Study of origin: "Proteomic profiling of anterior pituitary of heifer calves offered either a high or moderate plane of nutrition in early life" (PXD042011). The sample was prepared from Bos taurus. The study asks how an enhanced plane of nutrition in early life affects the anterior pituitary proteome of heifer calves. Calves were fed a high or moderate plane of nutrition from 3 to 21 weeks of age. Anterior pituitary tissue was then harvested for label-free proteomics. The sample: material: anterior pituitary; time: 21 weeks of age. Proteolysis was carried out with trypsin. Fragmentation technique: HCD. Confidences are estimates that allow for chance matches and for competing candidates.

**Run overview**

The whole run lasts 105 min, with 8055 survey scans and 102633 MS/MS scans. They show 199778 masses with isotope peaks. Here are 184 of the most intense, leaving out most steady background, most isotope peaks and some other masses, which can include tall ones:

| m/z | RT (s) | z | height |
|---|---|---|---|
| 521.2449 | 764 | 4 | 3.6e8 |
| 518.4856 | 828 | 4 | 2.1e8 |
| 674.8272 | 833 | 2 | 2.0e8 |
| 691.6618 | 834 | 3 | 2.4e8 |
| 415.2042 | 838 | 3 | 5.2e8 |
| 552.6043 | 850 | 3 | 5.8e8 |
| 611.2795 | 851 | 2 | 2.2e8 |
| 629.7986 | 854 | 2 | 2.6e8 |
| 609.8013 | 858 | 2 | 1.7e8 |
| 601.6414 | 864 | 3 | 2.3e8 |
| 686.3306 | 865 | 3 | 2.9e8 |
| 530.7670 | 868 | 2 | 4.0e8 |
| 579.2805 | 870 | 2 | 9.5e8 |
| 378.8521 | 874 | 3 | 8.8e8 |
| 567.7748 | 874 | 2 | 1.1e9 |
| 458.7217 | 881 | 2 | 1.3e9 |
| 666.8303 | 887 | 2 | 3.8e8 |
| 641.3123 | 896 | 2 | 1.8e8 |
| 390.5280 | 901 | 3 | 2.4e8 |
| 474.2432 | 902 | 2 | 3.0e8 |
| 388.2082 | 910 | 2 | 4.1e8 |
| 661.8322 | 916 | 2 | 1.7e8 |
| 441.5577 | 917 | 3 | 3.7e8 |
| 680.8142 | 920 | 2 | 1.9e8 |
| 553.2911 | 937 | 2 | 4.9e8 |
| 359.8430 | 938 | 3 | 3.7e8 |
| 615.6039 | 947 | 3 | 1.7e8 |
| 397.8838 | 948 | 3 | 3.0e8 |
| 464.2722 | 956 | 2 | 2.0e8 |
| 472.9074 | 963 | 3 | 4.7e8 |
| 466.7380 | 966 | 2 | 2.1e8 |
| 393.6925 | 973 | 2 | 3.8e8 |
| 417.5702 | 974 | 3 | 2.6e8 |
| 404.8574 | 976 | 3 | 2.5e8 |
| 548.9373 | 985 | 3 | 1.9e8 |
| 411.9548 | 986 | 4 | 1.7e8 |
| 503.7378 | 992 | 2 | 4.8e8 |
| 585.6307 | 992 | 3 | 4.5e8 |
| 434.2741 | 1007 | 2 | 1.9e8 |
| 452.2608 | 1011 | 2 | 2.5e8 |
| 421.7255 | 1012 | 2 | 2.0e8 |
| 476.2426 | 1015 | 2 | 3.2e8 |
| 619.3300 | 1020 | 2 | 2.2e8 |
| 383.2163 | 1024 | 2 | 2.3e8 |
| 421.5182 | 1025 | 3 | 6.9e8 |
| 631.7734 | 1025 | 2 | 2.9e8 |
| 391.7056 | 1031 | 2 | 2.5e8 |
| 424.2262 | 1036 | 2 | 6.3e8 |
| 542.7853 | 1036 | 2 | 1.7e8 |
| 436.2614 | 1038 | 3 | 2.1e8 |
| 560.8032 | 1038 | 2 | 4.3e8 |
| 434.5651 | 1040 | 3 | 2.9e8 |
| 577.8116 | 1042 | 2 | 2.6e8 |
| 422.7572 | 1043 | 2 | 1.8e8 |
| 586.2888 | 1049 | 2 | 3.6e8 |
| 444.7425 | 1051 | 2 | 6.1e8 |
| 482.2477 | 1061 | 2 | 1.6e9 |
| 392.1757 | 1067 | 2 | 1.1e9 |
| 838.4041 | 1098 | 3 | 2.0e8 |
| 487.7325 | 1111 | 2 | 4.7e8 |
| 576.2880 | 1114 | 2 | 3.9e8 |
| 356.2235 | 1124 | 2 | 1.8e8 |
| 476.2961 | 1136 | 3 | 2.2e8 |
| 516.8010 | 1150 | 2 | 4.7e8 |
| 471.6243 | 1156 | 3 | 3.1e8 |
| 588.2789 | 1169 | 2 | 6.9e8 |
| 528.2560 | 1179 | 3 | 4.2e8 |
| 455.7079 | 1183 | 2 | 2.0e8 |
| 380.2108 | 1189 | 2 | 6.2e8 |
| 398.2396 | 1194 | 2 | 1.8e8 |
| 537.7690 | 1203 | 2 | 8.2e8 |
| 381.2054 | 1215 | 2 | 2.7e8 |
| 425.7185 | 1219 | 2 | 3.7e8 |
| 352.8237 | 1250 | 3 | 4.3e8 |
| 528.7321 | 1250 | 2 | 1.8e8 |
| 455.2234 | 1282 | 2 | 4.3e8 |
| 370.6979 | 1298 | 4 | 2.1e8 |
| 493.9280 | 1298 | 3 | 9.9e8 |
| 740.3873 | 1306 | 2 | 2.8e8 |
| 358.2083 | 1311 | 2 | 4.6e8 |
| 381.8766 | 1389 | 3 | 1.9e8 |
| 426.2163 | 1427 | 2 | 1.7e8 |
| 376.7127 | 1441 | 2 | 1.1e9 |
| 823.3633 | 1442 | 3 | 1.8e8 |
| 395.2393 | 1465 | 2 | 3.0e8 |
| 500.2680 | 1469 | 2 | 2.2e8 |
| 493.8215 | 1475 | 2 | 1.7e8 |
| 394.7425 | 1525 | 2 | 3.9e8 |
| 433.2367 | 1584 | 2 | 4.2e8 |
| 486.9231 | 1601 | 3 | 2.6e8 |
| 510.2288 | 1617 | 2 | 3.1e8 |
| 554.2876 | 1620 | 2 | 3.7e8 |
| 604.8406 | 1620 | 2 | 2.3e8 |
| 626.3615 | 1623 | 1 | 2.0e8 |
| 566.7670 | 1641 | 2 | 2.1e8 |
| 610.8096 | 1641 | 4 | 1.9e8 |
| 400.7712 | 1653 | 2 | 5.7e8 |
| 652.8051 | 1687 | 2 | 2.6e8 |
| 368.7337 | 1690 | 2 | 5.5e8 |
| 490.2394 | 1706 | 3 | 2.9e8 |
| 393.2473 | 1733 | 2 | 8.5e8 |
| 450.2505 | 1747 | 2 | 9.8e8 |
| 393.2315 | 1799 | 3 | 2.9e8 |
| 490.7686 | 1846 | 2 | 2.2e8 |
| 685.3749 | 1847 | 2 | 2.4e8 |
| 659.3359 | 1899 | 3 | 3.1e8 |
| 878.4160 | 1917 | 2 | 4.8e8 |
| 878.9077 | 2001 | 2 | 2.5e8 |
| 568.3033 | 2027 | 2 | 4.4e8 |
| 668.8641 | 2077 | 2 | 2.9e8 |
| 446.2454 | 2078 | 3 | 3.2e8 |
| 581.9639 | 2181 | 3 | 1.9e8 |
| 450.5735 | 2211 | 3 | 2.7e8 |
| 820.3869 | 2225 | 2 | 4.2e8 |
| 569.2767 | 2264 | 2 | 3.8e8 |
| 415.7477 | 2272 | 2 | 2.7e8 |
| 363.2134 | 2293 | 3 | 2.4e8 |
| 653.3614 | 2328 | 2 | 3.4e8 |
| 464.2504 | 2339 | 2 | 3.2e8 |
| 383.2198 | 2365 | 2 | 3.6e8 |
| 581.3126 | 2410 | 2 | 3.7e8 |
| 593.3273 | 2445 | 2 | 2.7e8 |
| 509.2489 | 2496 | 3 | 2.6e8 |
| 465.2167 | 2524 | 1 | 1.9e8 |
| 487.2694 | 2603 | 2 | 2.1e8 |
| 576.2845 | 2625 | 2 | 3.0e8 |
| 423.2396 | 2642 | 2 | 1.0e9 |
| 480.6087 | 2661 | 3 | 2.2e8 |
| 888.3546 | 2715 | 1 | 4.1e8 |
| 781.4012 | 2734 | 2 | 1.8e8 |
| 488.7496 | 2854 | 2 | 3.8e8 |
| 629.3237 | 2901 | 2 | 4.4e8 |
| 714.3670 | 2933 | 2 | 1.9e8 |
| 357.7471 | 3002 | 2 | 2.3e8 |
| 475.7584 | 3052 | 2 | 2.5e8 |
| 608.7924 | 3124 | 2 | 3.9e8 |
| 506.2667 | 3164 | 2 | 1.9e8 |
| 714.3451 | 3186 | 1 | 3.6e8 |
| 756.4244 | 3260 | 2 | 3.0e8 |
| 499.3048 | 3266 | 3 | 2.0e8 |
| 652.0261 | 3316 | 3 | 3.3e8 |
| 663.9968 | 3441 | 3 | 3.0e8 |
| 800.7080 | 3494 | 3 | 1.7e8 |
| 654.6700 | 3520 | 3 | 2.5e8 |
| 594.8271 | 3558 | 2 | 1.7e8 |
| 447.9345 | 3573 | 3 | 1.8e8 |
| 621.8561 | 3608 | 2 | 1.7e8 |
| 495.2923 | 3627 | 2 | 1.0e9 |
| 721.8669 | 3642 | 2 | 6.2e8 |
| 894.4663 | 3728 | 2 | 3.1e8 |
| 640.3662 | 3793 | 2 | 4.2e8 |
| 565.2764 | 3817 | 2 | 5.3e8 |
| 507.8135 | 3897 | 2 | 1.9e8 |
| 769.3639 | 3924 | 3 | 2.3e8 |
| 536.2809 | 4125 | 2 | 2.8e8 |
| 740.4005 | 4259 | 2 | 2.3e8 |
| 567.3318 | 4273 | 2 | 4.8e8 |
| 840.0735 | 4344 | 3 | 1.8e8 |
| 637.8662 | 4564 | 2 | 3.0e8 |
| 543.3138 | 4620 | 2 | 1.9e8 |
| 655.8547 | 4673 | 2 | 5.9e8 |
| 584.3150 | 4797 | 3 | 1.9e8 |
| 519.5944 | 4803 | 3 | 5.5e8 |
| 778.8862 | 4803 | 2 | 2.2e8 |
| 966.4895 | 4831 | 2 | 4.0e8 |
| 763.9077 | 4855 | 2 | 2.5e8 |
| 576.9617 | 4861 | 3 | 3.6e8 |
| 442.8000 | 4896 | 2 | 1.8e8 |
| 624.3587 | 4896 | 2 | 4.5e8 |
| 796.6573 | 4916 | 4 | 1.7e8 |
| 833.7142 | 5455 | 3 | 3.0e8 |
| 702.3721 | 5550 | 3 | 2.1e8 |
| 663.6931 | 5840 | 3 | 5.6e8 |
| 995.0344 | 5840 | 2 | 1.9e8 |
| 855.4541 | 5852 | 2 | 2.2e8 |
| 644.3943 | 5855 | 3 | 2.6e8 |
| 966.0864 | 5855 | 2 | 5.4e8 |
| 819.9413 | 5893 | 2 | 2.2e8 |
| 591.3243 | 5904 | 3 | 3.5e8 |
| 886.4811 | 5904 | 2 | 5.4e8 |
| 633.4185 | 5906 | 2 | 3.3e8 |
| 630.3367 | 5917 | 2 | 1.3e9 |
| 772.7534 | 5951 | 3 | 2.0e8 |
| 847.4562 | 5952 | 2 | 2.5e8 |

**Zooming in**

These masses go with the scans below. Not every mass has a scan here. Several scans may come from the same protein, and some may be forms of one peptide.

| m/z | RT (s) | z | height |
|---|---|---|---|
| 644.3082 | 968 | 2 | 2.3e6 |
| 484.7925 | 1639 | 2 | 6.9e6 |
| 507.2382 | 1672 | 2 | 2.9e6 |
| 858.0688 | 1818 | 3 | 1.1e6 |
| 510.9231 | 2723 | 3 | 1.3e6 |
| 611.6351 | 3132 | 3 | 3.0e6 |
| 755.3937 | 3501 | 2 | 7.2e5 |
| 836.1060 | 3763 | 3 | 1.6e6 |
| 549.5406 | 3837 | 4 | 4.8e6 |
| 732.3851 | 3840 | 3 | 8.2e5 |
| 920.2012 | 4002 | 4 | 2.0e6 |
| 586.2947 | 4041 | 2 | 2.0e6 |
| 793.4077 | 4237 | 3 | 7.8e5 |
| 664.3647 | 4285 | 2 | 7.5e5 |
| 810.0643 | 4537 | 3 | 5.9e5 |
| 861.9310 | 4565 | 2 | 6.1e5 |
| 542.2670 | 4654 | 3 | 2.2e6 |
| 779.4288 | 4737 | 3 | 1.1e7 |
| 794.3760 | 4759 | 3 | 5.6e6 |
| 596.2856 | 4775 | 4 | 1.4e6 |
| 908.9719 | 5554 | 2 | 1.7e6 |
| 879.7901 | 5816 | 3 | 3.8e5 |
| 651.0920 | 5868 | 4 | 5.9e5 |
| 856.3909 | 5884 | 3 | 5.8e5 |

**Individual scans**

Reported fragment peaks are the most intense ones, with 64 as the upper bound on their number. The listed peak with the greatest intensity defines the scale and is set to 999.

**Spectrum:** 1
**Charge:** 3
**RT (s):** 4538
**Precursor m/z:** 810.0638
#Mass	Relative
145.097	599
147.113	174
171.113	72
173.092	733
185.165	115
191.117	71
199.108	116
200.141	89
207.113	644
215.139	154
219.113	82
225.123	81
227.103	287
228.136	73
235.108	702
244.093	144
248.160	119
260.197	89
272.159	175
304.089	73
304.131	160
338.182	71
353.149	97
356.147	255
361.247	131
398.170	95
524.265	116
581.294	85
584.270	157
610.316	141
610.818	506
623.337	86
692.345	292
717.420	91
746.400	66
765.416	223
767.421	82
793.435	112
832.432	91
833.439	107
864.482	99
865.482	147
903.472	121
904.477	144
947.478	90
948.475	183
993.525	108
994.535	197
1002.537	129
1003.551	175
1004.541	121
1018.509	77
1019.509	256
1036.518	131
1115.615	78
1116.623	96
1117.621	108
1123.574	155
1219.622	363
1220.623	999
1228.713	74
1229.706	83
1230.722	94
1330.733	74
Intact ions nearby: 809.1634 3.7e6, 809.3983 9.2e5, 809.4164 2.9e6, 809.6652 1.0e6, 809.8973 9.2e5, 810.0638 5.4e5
Match: TATPTSTFTQQDINEGIVWYR
Chance of being right: 0.90
Source protein: Fraser extracellular matrix complex subunit 1 (FRAS1, F1N740)
Assigned peaks: b2 173.092, a2 145.097, y8-NH3 1019.509, y7-H2O 904.477, y8 1036.518, y3 524.265, y6 793.435, y4 623.337, y8-H2O 1018.509, y2 338.182
Likely co-fragmented peptide: SFYPEEVSSMVLTK (2+, m/z 808.90): y1 147.113, b2 235.108, y2 248.160, y3 361.247, b3 398.170, y7 765.416, y8 864.482, y9 993.525, y11 1219.622

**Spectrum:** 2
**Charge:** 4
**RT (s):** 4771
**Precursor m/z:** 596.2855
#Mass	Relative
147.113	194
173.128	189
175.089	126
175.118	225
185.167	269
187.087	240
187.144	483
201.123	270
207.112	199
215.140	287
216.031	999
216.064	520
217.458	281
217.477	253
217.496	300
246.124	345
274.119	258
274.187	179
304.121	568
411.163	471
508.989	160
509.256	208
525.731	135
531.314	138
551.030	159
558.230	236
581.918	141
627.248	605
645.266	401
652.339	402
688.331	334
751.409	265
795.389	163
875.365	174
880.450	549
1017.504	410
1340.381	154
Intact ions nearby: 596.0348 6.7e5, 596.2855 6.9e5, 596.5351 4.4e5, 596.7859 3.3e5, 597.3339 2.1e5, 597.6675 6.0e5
Match: HSDAFSFTLSDGVHEVTQTFR as its M+1 isotope
Chance of being right: 0.99
Source protein: Fraser extracellular matrix complex subunit 1 (FRAS1, F1N740)
Assigned peaks: b6-H2O 627.248, y7 880.450, b4 411.163, y8 1017.504, y5 652.339, b6 645.266, y12²⁺ 688.331, y6 751.409, b5 558.230, y1 175.118, y8²⁺ 509.256, b8-H2O 875.365, y14²⁺ 795.389

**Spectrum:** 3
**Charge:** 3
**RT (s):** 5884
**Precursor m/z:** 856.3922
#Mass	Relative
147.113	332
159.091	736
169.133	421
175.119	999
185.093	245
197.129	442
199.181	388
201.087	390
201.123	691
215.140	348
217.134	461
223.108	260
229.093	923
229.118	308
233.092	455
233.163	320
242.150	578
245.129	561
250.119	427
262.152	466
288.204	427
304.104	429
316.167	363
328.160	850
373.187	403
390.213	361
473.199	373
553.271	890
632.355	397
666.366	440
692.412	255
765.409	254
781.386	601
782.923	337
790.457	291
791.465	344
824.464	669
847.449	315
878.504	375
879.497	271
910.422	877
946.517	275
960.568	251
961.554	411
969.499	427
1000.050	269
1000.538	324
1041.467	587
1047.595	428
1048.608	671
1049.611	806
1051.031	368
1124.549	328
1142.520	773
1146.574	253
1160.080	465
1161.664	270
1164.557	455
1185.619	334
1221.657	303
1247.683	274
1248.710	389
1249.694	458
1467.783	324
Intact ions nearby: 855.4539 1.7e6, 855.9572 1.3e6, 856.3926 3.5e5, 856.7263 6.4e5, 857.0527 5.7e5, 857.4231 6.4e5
Match: TADGQPFQLMSTFTMEDIYQSR as its M+1 isotope
Chance of being right: 0.90
Source protein: Fraser extracellular matrix complex subunit 1 (FRAS1, F1N740)
Assigned peaks: y1 175.119, y4 553.271, y7 910.422, y9 1142.520, y6 781.386, y8 1041.467, y2-NH3 245.129, y2 262.152, y5 666.366, y3-NH3 373.187, b5 473.199, y3 390.213

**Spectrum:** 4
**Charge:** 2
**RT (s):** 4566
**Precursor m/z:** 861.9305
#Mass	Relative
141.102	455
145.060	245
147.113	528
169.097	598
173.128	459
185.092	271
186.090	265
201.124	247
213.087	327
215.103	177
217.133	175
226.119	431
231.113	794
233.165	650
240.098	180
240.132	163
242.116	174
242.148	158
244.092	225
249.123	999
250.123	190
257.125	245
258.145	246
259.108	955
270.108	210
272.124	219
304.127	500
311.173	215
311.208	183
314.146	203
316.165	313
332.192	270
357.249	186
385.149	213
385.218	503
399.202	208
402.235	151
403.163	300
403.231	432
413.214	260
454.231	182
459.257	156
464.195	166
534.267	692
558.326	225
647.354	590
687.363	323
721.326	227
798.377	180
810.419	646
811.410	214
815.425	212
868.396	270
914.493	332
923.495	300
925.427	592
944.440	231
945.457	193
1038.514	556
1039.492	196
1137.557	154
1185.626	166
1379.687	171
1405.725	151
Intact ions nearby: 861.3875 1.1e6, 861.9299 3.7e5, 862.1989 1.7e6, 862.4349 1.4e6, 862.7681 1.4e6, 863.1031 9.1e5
Match: SIEQQVLGFSGLSDDK
Chance of being right: 0.99
Source protein: BAG family molecular chaperone regulator 5 (BAG5, Q2TA08)
Assigned peaks: y9 925.427, y10 1038.514, y1 147.113, a2 173.128, y8 868.396, b2 201.124, y7 721.326, y4 464.195, y11 1137.557
Likely co-fragmented peptide: AGGAGVPAFYTSTGYGTLVQEGGSPIK (3+, m/z 862.43): b4 257.125, b5 314.146, y3 357.249, b6 413.214, y6 558.326, y7 687.363, y8 815.425, y9 914.493, y14 1405.725

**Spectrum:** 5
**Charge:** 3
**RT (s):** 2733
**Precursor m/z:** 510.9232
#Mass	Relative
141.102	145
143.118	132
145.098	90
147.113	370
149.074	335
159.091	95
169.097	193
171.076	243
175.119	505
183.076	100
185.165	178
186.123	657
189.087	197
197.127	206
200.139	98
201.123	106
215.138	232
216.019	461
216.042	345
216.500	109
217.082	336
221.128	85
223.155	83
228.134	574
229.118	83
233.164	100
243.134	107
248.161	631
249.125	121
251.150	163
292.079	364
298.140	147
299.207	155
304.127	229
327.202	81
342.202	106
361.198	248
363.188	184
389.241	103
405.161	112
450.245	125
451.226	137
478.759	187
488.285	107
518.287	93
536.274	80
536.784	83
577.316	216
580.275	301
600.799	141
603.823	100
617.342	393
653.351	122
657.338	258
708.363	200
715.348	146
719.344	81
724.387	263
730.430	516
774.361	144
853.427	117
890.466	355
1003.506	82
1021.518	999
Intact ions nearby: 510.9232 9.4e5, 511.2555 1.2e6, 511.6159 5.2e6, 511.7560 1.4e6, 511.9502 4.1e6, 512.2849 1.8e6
Match: TDIEDFPRFPHR as its M+1 isotope
Chance of being right: 0.75
Source protein: Beta-hexosaminidase subunit alpha (HEXA, Q0V8R6), if the peptide is right
Assigned peaks: y1 175.119, b2 217.082, y10²⁺ 657.338, a2 189.087, y7²⁺ 478.759, y9²⁺ 600.799, y8²⁺ 536.274

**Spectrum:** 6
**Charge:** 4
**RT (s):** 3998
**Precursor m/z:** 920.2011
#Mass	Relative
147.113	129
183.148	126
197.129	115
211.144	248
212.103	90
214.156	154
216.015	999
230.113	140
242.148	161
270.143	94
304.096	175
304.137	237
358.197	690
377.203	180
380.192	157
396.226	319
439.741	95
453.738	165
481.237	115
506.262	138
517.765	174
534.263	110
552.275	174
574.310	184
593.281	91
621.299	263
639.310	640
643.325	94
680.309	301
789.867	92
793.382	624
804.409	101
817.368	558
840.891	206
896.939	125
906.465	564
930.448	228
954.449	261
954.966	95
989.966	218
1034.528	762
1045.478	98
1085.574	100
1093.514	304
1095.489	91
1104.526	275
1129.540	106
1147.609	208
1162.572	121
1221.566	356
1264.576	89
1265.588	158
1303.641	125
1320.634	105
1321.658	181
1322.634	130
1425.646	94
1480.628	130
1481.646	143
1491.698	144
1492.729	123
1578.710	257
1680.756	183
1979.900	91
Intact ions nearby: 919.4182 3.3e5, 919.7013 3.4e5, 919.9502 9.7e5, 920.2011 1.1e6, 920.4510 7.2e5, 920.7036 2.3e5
Match: LEHTASPGIQISSFTQADLTSGNVQYIHSSETEK as its M+2 isotope
Chance of being right: 0.99
Source protein: Fraser extracellular matrix complex subunit 1 (FRAS1, F1N740)
Assigned peaks: b10 1034.528, b6 639.310, b8 793.382, b9 906.465, y7 817.368, y10 1221.566, internal PGIQ 396.226, y9 1093.514, y6 680.309, y20²⁺ 1104.526, b6-H2O 621.299, y17²⁺ 954.449, y14 1578.710, y8 930.448, y18²⁺ 989.966, b11 1147.609, b11²⁺ 574.310, b13 1321.658, y3 377.203, b10²⁺ 517.765, b5 552.275, b9²⁺ 453.738, internal IQ 242.148, b3 380.192, internal IQ-CO 214.156, y13 1491.698, internal TQ 230.113, y1 147.113, y16²⁺ 896.939, b13-H2O 1303.641, b4 481.237, b5-H2O 534.263, y11 1320.634, y19-NH3²⁺ 1045.478, y14²⁺ 789.867, y5 593.281, internal TQ-H2O 212.103

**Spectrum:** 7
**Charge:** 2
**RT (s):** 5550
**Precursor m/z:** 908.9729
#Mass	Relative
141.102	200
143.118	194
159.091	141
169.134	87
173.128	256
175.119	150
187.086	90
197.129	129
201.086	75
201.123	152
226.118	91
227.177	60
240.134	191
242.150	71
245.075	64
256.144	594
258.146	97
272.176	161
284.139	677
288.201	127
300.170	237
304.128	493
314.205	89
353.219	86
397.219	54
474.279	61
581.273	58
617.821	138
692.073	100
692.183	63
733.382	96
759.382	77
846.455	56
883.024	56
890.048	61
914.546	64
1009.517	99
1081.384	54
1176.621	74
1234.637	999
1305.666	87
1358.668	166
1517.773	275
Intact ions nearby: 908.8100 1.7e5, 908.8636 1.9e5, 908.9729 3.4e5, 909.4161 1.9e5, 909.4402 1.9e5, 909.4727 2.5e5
Match: LWPWPQYIQTSELR
Chance of being right: 0.99
Source protein: Beta-hexosaminidase subunit alpha (HEXA, Q0V8R6)
Assigned peaks: y10 1234.637, y12 1517.773, b2 300.170, a2 272.176, y1 175.119, immonium W 159.091, y10²⁺ 617.821, y2 288.201, y8 1009.517, y6 733.382, y12²⁺ 759.382, y7 846.455, b3 397.219

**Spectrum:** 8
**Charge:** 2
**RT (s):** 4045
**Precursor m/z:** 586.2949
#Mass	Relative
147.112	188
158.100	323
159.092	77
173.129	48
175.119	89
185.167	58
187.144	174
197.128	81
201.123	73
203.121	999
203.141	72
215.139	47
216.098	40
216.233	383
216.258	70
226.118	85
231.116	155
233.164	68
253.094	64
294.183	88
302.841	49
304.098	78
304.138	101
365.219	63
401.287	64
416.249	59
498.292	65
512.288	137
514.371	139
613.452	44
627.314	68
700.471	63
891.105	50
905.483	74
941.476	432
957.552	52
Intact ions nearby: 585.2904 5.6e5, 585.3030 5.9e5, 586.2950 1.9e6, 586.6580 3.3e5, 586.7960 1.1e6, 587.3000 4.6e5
Match: MVSNLDFAFK
Chance of being right: 0.99
Source protein: Beta-hexosaminidase subunit alpha (HEXA, Q0V8R6)
Assigned peaks: a2 203.121, y8 941.476, y1 147.112, b2 231.116, y4 512.288, y2 294.183, y5 627.314, y3 365.219

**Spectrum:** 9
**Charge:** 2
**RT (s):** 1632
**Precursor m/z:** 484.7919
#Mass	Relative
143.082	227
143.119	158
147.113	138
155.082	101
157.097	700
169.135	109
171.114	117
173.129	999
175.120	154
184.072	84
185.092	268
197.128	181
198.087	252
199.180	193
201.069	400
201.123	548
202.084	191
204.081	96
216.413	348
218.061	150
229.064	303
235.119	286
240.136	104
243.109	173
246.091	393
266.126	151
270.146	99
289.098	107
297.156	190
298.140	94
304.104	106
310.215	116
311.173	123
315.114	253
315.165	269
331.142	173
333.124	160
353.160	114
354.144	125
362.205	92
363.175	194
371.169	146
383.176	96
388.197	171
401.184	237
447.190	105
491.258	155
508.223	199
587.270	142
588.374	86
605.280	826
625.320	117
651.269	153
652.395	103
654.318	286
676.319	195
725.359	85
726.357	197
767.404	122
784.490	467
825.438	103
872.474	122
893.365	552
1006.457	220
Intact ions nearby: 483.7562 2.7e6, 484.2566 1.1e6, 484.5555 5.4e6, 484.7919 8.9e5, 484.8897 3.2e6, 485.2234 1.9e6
Match: SPPVIITNK
Chance of being right: 0.90
Source protein: Fraser extracellular matrix complex subunit 1 (FRAS1, F1N740)
Assigned peaks: a2 157.097, y7 784.490, b2 185.092, y1 147.113, y3 362.205, y5 588.374

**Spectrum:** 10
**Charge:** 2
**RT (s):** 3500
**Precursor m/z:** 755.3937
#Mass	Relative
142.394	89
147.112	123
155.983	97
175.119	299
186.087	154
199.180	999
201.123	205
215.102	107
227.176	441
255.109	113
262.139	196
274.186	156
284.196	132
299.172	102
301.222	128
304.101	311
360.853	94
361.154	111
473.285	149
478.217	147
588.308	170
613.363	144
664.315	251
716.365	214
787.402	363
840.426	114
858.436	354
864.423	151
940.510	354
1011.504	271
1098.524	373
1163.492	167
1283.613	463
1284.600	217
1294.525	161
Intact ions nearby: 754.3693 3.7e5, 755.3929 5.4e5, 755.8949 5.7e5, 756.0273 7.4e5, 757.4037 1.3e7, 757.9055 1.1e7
Match: LIGQSFSISVSEDK
Chance of being right: 0.99
Source protein: Fraser extracellular matrix complex subunit 1 (FRAS1, F1N740)
Assigned peaks: a2 199.180, y12 1283.613, b2 227.176, y10 1098.524, y9 1011.504, y6 664.315, b7-NH3 716.365, internal SI 201.123, y2 262.139, internal GQ 186.087, y8 864.423, y4 478.217, b3 284.196, y1 147.112, internal IGQ 299.172
Likely co-fragmented peptide: ADRDESSPYAAMLAAQDVAQR (3+, m/z 755.69): y1 175.119, y4 473.285, y5 588.308, y7 787.402, y8 858.436, b11 1163.492

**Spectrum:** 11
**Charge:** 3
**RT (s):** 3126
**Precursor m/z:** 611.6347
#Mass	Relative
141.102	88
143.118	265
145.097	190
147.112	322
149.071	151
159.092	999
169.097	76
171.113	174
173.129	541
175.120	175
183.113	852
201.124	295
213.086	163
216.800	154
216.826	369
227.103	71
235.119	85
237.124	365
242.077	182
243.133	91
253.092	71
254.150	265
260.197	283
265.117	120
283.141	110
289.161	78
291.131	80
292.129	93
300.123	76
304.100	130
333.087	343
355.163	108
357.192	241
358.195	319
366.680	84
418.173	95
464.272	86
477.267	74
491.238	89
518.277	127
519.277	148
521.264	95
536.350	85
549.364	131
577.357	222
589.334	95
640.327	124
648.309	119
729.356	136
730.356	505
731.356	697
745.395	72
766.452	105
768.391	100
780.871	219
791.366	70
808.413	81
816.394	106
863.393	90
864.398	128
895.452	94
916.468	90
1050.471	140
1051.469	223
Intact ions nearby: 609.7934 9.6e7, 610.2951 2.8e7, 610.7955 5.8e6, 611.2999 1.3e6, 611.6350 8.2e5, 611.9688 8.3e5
Match: VTAPDSDDHQVMYILK as its M+1 isotope
Chance of being right: 0.80
Source protein: Fraser extracellular matrix complex subunit 1 (FRAS1, F1N740), if the peptide is right
Assigned peaks: b2-H2O 183.113, a2 173.129, y1 147.112, b2 201.124, y2 260.197, b3-H2O 254.150, y13²⁺ 780.871, y14²⁺ 816.394, y6 766.452, y4 536.350

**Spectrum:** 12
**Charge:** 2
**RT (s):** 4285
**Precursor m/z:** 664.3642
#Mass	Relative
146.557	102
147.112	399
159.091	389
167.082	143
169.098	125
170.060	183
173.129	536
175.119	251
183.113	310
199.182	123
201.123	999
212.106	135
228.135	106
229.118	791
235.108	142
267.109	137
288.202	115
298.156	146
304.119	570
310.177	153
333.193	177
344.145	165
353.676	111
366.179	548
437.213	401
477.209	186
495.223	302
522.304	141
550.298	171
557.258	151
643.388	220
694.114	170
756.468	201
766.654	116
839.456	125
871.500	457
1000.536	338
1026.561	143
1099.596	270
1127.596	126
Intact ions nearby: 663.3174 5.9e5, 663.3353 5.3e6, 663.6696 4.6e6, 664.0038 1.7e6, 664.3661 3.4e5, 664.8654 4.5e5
Match: EVVEDINQLLR
Chance of being right: 0.99
Source protein: BAG family molecular chaperone regulator 5 (BAG5, Q2TA08)
Assigned peaks: a2 201.123, b2 229.118, y7 871.500, y8 1000.536, y9 1099.596, y1 175.119, y5 643.388, y6 756.468, internal VED 344.145, b3-H2O 310.177, y2 288.202

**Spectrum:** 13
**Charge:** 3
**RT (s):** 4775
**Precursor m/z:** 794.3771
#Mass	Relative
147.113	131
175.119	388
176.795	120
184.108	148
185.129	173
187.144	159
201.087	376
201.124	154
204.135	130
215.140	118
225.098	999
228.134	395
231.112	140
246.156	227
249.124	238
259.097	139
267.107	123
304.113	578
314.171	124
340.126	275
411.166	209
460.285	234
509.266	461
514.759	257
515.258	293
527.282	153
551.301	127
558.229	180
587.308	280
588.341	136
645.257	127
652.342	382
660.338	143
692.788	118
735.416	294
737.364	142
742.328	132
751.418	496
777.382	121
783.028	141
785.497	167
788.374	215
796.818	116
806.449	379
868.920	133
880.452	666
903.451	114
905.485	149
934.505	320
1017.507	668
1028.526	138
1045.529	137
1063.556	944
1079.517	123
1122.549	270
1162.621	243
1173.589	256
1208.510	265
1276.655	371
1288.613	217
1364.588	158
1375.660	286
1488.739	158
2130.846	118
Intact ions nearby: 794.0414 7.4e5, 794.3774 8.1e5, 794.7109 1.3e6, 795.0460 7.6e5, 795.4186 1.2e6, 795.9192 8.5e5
Match: HSDAFSFTLSDGVHEVTQTFR
Chance of being right: 0.99
Source protein: Fraser extracellular matrix complex subunit 1 (FRAS1, F1N740)
Assigned peaks: b2 225.098, y8 1017.507, y7 880.452, y6 751.418, y8²⁺ 509.266, y1 175.119, y5 652.342, y12 1375.660, y10²⁺ 587.308, b3 340.126, y20²⁺ 1122.549, b11 1208.510, y10 1173.589, internal FT 249.124, y11 1288.613, precursor-H2O³⁺ 788.374, b4 411.166, b5 558.229, internal TL-CO 187.144, b13 1364.588, y13 1488.739, internal LS 201.124, internal FT-H2O 231.112, y15²⁺ 868.920, b14-H2O²⁺ 742.328, y4 551.301, b6 645.257, internal HE 267.107, internal TL 215.140, y16-H2O²⁺ 903.451

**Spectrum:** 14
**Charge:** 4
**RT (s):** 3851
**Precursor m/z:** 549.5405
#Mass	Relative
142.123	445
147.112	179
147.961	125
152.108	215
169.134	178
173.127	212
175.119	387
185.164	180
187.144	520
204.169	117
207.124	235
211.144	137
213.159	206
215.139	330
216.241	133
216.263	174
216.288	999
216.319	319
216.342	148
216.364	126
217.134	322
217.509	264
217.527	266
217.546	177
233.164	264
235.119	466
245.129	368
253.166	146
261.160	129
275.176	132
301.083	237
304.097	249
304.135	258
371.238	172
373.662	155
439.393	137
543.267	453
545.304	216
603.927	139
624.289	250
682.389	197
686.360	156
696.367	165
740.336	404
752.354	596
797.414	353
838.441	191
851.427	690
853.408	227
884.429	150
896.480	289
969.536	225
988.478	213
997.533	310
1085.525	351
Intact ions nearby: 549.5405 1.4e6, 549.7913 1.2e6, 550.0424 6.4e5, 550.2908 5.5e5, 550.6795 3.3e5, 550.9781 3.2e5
Match: ITLRPVDDSLPHVQNFGMR
Chance of being right: 0.90
Source protein: Fraser extracellular matrix complex subunit 1 (FRAS1, F1N740)
Assigned peaks: y7 851.427, y6 752.354, a2 187.144, y9²⁺ 543.267, y1 175.119, y9 1085.525, b2 215.139, b9 997.533, y5-NH3²⁺ 304.135, y5 624.289, a9 969.536, y8 988.478, internal TLR 371.238

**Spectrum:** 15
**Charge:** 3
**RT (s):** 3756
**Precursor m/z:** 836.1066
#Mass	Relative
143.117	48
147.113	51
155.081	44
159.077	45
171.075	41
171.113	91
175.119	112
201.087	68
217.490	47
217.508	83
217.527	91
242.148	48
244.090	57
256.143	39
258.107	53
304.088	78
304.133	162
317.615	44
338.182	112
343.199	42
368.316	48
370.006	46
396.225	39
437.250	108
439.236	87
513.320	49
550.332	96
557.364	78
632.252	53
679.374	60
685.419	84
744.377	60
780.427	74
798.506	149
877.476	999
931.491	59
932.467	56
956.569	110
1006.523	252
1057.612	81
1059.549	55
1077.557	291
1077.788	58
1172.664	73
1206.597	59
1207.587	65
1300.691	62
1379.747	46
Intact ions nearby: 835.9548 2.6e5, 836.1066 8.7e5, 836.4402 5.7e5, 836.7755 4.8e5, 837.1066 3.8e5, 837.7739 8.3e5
Match: KITTLQLSATDQEAEPTELVYR
Chance of being right: 0.99
Source protein: Fraser extracellular matrix complex subunit 1 (FRAS1, F1N740)
Assigned peaks: y7 877.476, y9 1077.557, y8 1006.523, b7 798.506, y2 338.182, y1 175.119, b9 956.569, y3 437.250, y4 550.332, y7²⁺ 439.236, b6 685.419, b10 1057.612, b5 557.364, y6 780.427, b11 1172.664, internal EA 201.087, b12 1300.691, y5 679.374, y10 1206.597, internal DQ 244.090, y9-H2O 1059.549, internal QE 258.107, internal LQ 242.148, internal SA 159.077, internal TLQ 343.199

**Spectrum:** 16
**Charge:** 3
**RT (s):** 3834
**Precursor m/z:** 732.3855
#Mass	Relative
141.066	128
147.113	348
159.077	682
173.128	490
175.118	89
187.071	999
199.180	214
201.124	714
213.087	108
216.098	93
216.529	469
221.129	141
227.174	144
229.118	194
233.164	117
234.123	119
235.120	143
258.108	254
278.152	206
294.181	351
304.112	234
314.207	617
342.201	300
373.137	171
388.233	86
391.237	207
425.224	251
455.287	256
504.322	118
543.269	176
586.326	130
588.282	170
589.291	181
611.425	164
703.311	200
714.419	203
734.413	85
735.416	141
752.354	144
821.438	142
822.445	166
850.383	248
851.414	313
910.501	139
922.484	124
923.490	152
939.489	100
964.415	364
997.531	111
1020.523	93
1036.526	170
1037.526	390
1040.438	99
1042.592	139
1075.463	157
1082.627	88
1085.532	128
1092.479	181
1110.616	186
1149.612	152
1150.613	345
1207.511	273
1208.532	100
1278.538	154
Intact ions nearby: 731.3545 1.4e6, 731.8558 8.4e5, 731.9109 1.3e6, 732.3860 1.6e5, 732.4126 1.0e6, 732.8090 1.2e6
The same neutral mass as scan 14, in a different charge state and at about the same time. The peaks in common include that scan's b9, y1, y6, y7, y9 and y9²⁺.
Match: ITLRPVDDSLPHVQNFGMR
Chance of being right: 0.90
Source protein: Fraser extracellular matrix complex subunit 1 (FRAS1, F1N740)
Assigned peaks: y7 851.414, b10 1110.616, y9²⁺ 543.269, y6 752.354, b8 910.501, y9 1085.532, b9 997.531, y1 175.118, a10 1082.627

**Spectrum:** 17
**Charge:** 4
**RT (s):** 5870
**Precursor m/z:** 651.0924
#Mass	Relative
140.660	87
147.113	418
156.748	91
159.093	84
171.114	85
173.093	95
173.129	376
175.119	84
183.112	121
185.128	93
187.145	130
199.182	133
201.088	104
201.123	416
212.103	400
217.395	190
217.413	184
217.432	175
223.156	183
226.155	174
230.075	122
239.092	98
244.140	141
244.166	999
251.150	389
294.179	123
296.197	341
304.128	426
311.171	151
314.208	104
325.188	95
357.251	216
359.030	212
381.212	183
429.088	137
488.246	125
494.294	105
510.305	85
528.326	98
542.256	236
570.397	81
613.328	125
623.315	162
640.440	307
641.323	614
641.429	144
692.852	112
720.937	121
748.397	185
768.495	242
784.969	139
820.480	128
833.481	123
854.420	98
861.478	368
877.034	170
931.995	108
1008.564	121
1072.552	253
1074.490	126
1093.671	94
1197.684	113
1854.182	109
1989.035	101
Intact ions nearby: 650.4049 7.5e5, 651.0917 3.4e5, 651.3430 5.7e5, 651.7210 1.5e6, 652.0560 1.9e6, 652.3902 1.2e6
Match: DSKPNVVNDNIFHIQWSLISFK
Chance of being right: 0.90
Source protein: Fraser extracellular matrix complex subunit 1 (FRAS1, F1N740)
Assigned peaks: b6 641.323, y1 147.113, b5 542.256, y3 381.212, b6-H2O 623.315, a6 613.328, y2 294.179, y4 494.294, immonium W 159.093

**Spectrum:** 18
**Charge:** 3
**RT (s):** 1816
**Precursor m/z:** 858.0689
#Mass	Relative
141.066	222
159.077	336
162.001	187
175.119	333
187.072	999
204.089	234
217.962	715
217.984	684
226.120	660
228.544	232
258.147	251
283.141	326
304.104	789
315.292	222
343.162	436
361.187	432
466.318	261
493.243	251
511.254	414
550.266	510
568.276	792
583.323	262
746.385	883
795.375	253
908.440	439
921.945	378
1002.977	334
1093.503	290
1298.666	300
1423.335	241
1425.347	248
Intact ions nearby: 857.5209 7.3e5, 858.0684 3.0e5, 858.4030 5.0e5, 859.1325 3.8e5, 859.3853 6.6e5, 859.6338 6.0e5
Match: unidentified

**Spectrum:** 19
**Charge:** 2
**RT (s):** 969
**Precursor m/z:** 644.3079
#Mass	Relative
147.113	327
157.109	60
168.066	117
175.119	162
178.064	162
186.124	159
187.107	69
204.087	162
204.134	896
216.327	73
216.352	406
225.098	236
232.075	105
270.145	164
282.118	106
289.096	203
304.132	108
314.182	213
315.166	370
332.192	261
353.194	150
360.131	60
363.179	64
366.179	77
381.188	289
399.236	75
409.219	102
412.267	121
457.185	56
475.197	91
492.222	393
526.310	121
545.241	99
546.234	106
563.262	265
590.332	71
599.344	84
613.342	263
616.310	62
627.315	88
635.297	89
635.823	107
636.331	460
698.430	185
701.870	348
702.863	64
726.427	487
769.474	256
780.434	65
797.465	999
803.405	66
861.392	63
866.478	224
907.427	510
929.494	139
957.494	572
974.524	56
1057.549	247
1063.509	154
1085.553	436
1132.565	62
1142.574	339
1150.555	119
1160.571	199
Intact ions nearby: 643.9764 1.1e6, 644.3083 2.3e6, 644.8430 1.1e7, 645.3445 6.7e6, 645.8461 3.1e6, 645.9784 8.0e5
Match: HSGVPAQSDSFR
Chance of being right: 0.90
Source protein: Fraser extracellular matrix complex subunit 1 (FRAS1, F1N740)
Assigned peaks: y8 907.427, b4 381.188, b2 225.098, y1 175.119, y10 1063.509, a4 353.194, y11 1150.555, b3 282.118, y3 409.219, precursor-H2O²⁺ 635.297, b4-H2O 363.179, b9-H2O 861.392, y1-H2O 157.109

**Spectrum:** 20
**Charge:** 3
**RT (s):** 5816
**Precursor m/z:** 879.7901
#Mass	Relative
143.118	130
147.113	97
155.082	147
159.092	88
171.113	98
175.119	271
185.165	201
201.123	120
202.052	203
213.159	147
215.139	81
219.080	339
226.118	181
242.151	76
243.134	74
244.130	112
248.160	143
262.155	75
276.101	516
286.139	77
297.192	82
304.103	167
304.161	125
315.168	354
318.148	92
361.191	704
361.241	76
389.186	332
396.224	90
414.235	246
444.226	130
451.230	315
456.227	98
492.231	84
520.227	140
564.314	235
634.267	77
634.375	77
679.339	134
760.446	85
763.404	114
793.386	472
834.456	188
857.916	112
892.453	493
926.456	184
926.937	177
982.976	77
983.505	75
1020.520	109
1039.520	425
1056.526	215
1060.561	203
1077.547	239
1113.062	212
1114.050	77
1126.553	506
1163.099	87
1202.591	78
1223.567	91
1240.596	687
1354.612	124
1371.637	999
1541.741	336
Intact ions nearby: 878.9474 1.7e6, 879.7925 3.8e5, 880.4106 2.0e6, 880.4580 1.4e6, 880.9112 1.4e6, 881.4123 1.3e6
Match: IVTNLGLQWLEYM(ox)DGQATNLITK
Chance of being right: 0.90
Source protein: Fraser extracellular matrix complex subunit 1 (FRAS1, F1N740)
Assigned peaks: y10 1060.561, a2 185.165, b2 213.159, y2 248.160, y1 147.113, immonium W 159.092, y3 361.241

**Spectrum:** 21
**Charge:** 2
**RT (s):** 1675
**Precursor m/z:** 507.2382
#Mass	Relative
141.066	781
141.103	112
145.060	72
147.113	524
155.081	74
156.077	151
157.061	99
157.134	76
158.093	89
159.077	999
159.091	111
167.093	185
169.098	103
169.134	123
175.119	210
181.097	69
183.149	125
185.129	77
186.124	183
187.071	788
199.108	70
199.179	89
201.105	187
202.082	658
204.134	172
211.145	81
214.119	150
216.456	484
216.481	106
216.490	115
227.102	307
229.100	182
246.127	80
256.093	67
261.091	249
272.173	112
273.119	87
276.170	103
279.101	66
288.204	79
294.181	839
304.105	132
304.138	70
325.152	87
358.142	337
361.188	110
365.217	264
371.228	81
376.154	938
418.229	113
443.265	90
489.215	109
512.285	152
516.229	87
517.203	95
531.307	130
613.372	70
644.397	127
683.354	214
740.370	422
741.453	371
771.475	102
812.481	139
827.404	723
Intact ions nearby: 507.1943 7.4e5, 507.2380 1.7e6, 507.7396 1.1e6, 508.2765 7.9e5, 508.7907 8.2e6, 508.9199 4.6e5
Match: GESGGNFAFK
Chance of being right: 0.99
Source protein: Fraser extracellular matrix complex subunit 1 (FRAS1, F1N740)
Assigned peaks: a2 159.077, y2 294.181, b2 187.071, y8 827.404, y1 147.113, y7 740.370, y3 365.217, y6 683.354, y4 512.285, y2-H2O 276.170, b3-H2O 256.093
Likely co-fragmented peptide: SNAPILVDGK (2+, m/z 507.29): b2 202.082, y2 204.134, b3 273.119, y4 418.229, y6 644.397, y7 741.453

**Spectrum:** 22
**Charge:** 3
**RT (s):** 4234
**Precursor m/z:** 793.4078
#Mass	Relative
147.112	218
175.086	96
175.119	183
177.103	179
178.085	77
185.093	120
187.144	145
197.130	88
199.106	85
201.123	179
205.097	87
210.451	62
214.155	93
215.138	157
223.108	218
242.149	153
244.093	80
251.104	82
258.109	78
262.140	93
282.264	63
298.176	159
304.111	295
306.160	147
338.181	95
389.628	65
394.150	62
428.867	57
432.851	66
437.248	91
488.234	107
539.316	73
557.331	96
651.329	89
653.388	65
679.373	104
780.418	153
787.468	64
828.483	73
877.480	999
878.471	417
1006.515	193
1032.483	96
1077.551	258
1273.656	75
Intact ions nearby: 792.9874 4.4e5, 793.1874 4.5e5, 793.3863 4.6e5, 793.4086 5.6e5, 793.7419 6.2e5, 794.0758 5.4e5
Relative to scan 15, this peptide measures about 128.10 Da lighter. Recurring here: that scan's y1, y2, y3, y5, y6, y7, y8 and y9. Moved by the same mass: scan 15's b6 to 557.331 (b5 here), b9 to 828.483 (b8 here).
Match: ITTLQLSATDQEAEPTELVYR
Chance of being right: 0.99
Source protein: Fraser extracellular matrix complex subunit 1 (FRAS1, F1N740)
Assigned peaks: y7 877.480, y9 1077.551, y8 1006.515, y1 175.119, internal LS 201.123, b3-H2O 298.176, b2 215.138, y6 780.418, internal LQ 242.149, a2 187.144, y5 679.373, b5 557.331, y2 338.181, internal LQ-CO 214.155, y3 437.248, b2-H2O 197.130, internal PT 199.106, internal DQ 244.093, internal QE 258.109, b5-H2O 539.316, b8 828.483, b6-NH3 653.388

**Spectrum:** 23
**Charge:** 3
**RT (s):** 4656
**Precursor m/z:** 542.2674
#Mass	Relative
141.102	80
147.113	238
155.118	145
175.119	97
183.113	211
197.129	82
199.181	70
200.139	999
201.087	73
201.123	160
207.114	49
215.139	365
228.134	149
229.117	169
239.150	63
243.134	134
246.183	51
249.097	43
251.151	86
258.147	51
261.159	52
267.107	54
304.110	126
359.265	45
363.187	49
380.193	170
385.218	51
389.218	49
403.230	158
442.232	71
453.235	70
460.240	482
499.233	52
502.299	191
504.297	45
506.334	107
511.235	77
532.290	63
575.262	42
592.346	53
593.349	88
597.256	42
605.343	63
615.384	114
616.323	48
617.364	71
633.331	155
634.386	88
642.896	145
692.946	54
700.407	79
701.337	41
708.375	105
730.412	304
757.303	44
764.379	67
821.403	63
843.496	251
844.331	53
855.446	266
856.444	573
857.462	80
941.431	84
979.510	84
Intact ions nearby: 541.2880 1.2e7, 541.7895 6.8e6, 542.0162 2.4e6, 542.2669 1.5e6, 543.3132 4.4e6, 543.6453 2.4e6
Match: IHEMMDSFQFLVK
Chance of being right: 0.90
Source protein: Fraser extracellular matrix complex subunit 1 (FRAS1, F1N740)
Assigned peaks: y1 147.113, b3 380.193, y4 506.334, y5 634.386, b2 251.151, b4 511.235, y5-NH3 617.364, b7 844.331, y2 246.183, y3 359.265, b6 757.303
Likely co-fragmented peptide: VREFTMAEIEHFVDPSEK (4+, m/z 541.77): y3 363.187, b3 385.218, y4 460.240, b4 532.290, b6 764.379, y7 821.403

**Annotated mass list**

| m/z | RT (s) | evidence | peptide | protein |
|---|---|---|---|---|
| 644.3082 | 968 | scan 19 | HSGVPAQSDSFR | FRAS1 |
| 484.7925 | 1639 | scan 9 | SPPVIITNK | FRAS1 |
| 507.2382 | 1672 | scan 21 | GESGGNFAFK | FRAS1 |
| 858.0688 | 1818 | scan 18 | unassigned | - |
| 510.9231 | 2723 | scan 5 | TDIEDFPRFPHR as its M+1 isotope (uncertain) | HEXA, if the peptide is right |
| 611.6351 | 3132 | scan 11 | VTAPDSDDHQVMYILK as its M+1 isotope (uncertain) | FRAS1, if the peptide is right |
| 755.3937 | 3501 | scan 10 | LIGQSFSISVSEDK | FRAS1 |
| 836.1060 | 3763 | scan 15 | KITTLQLSATDQEAEPTELVYR | FRAS1 |
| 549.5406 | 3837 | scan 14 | ITLRPVDDSLPHVQNFGMR | FRAS1 |
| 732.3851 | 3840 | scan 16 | ITLRPVDDSLPHVQNFGMR | FRAS1 |
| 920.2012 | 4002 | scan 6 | LEHTASPGIQISSFTQADLTSGNVQYIHSSETEK as its M+2 isotope | FRAS1 |
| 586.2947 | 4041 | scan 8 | MVSNLDFAFK | HEXA |
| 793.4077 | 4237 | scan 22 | ITTLQLSATDQEAEPTELVYR | FRAS1 |
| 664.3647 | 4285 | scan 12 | EVVEDINQLLR | BAG5 |
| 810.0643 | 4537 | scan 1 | TATPTSTFTQQDINEGIVWYR | FRAS1 |
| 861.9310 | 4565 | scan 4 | SIEQQVLGFSGLSDDK | BAG5 |
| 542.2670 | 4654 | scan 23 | IHEMMDSFQFLVK | FRAS1 |
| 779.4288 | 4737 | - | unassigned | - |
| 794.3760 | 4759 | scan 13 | HSDAFSFTLSDGVHEVTQTFR | FRAS1 |
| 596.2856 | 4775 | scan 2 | HSDAFSFTLSDGVHEVTQTFR as its M+1 isotope | FRAS1 |
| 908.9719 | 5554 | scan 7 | LWPWPQYIQTSELR | HEXA |
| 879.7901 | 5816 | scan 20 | IVTNLGLQWLEYM(ox)DGQATNLITK | FRAS1 |
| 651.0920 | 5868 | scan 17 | DSKPNVVNDNIFHIQWSLISFK | FRAS1 |
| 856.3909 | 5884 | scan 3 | TADGQPFQLMSTFTMEDIYQSR as its M+1 isotope | FRAS1 |

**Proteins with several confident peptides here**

- Scans 1, 2, 3, 6, 9, 10, 13, 14, 15, 16, 17, 19, 20, 21, 22 and 23: 14 peptides of Fraser extracellular matrix complex subunit 1 (FRAS1, F1N740). These scans cover residues 1401-1433, 2162-2171, 2182-2204, 2215-2236, 2246-2319, 2361-2382, 2440-2462 and 2522-2556 of its 4010 residues. Scan 11 may belong here too.
- Scans 4 and 12: 2 peptides of BAG family molecular chaperone regulator 5 (BAG5, Q2TA08). These scans cover residues 22-37 and 244-254 of its 447 residues.
- Scans 7 and 8: 2 peptides of Beta-hexosaminidase subunit alpha (HEXA, Q0V8R6). These scans cover residues 23-36 and 489-498 of its 529 residues. Scan 5 may belong here too.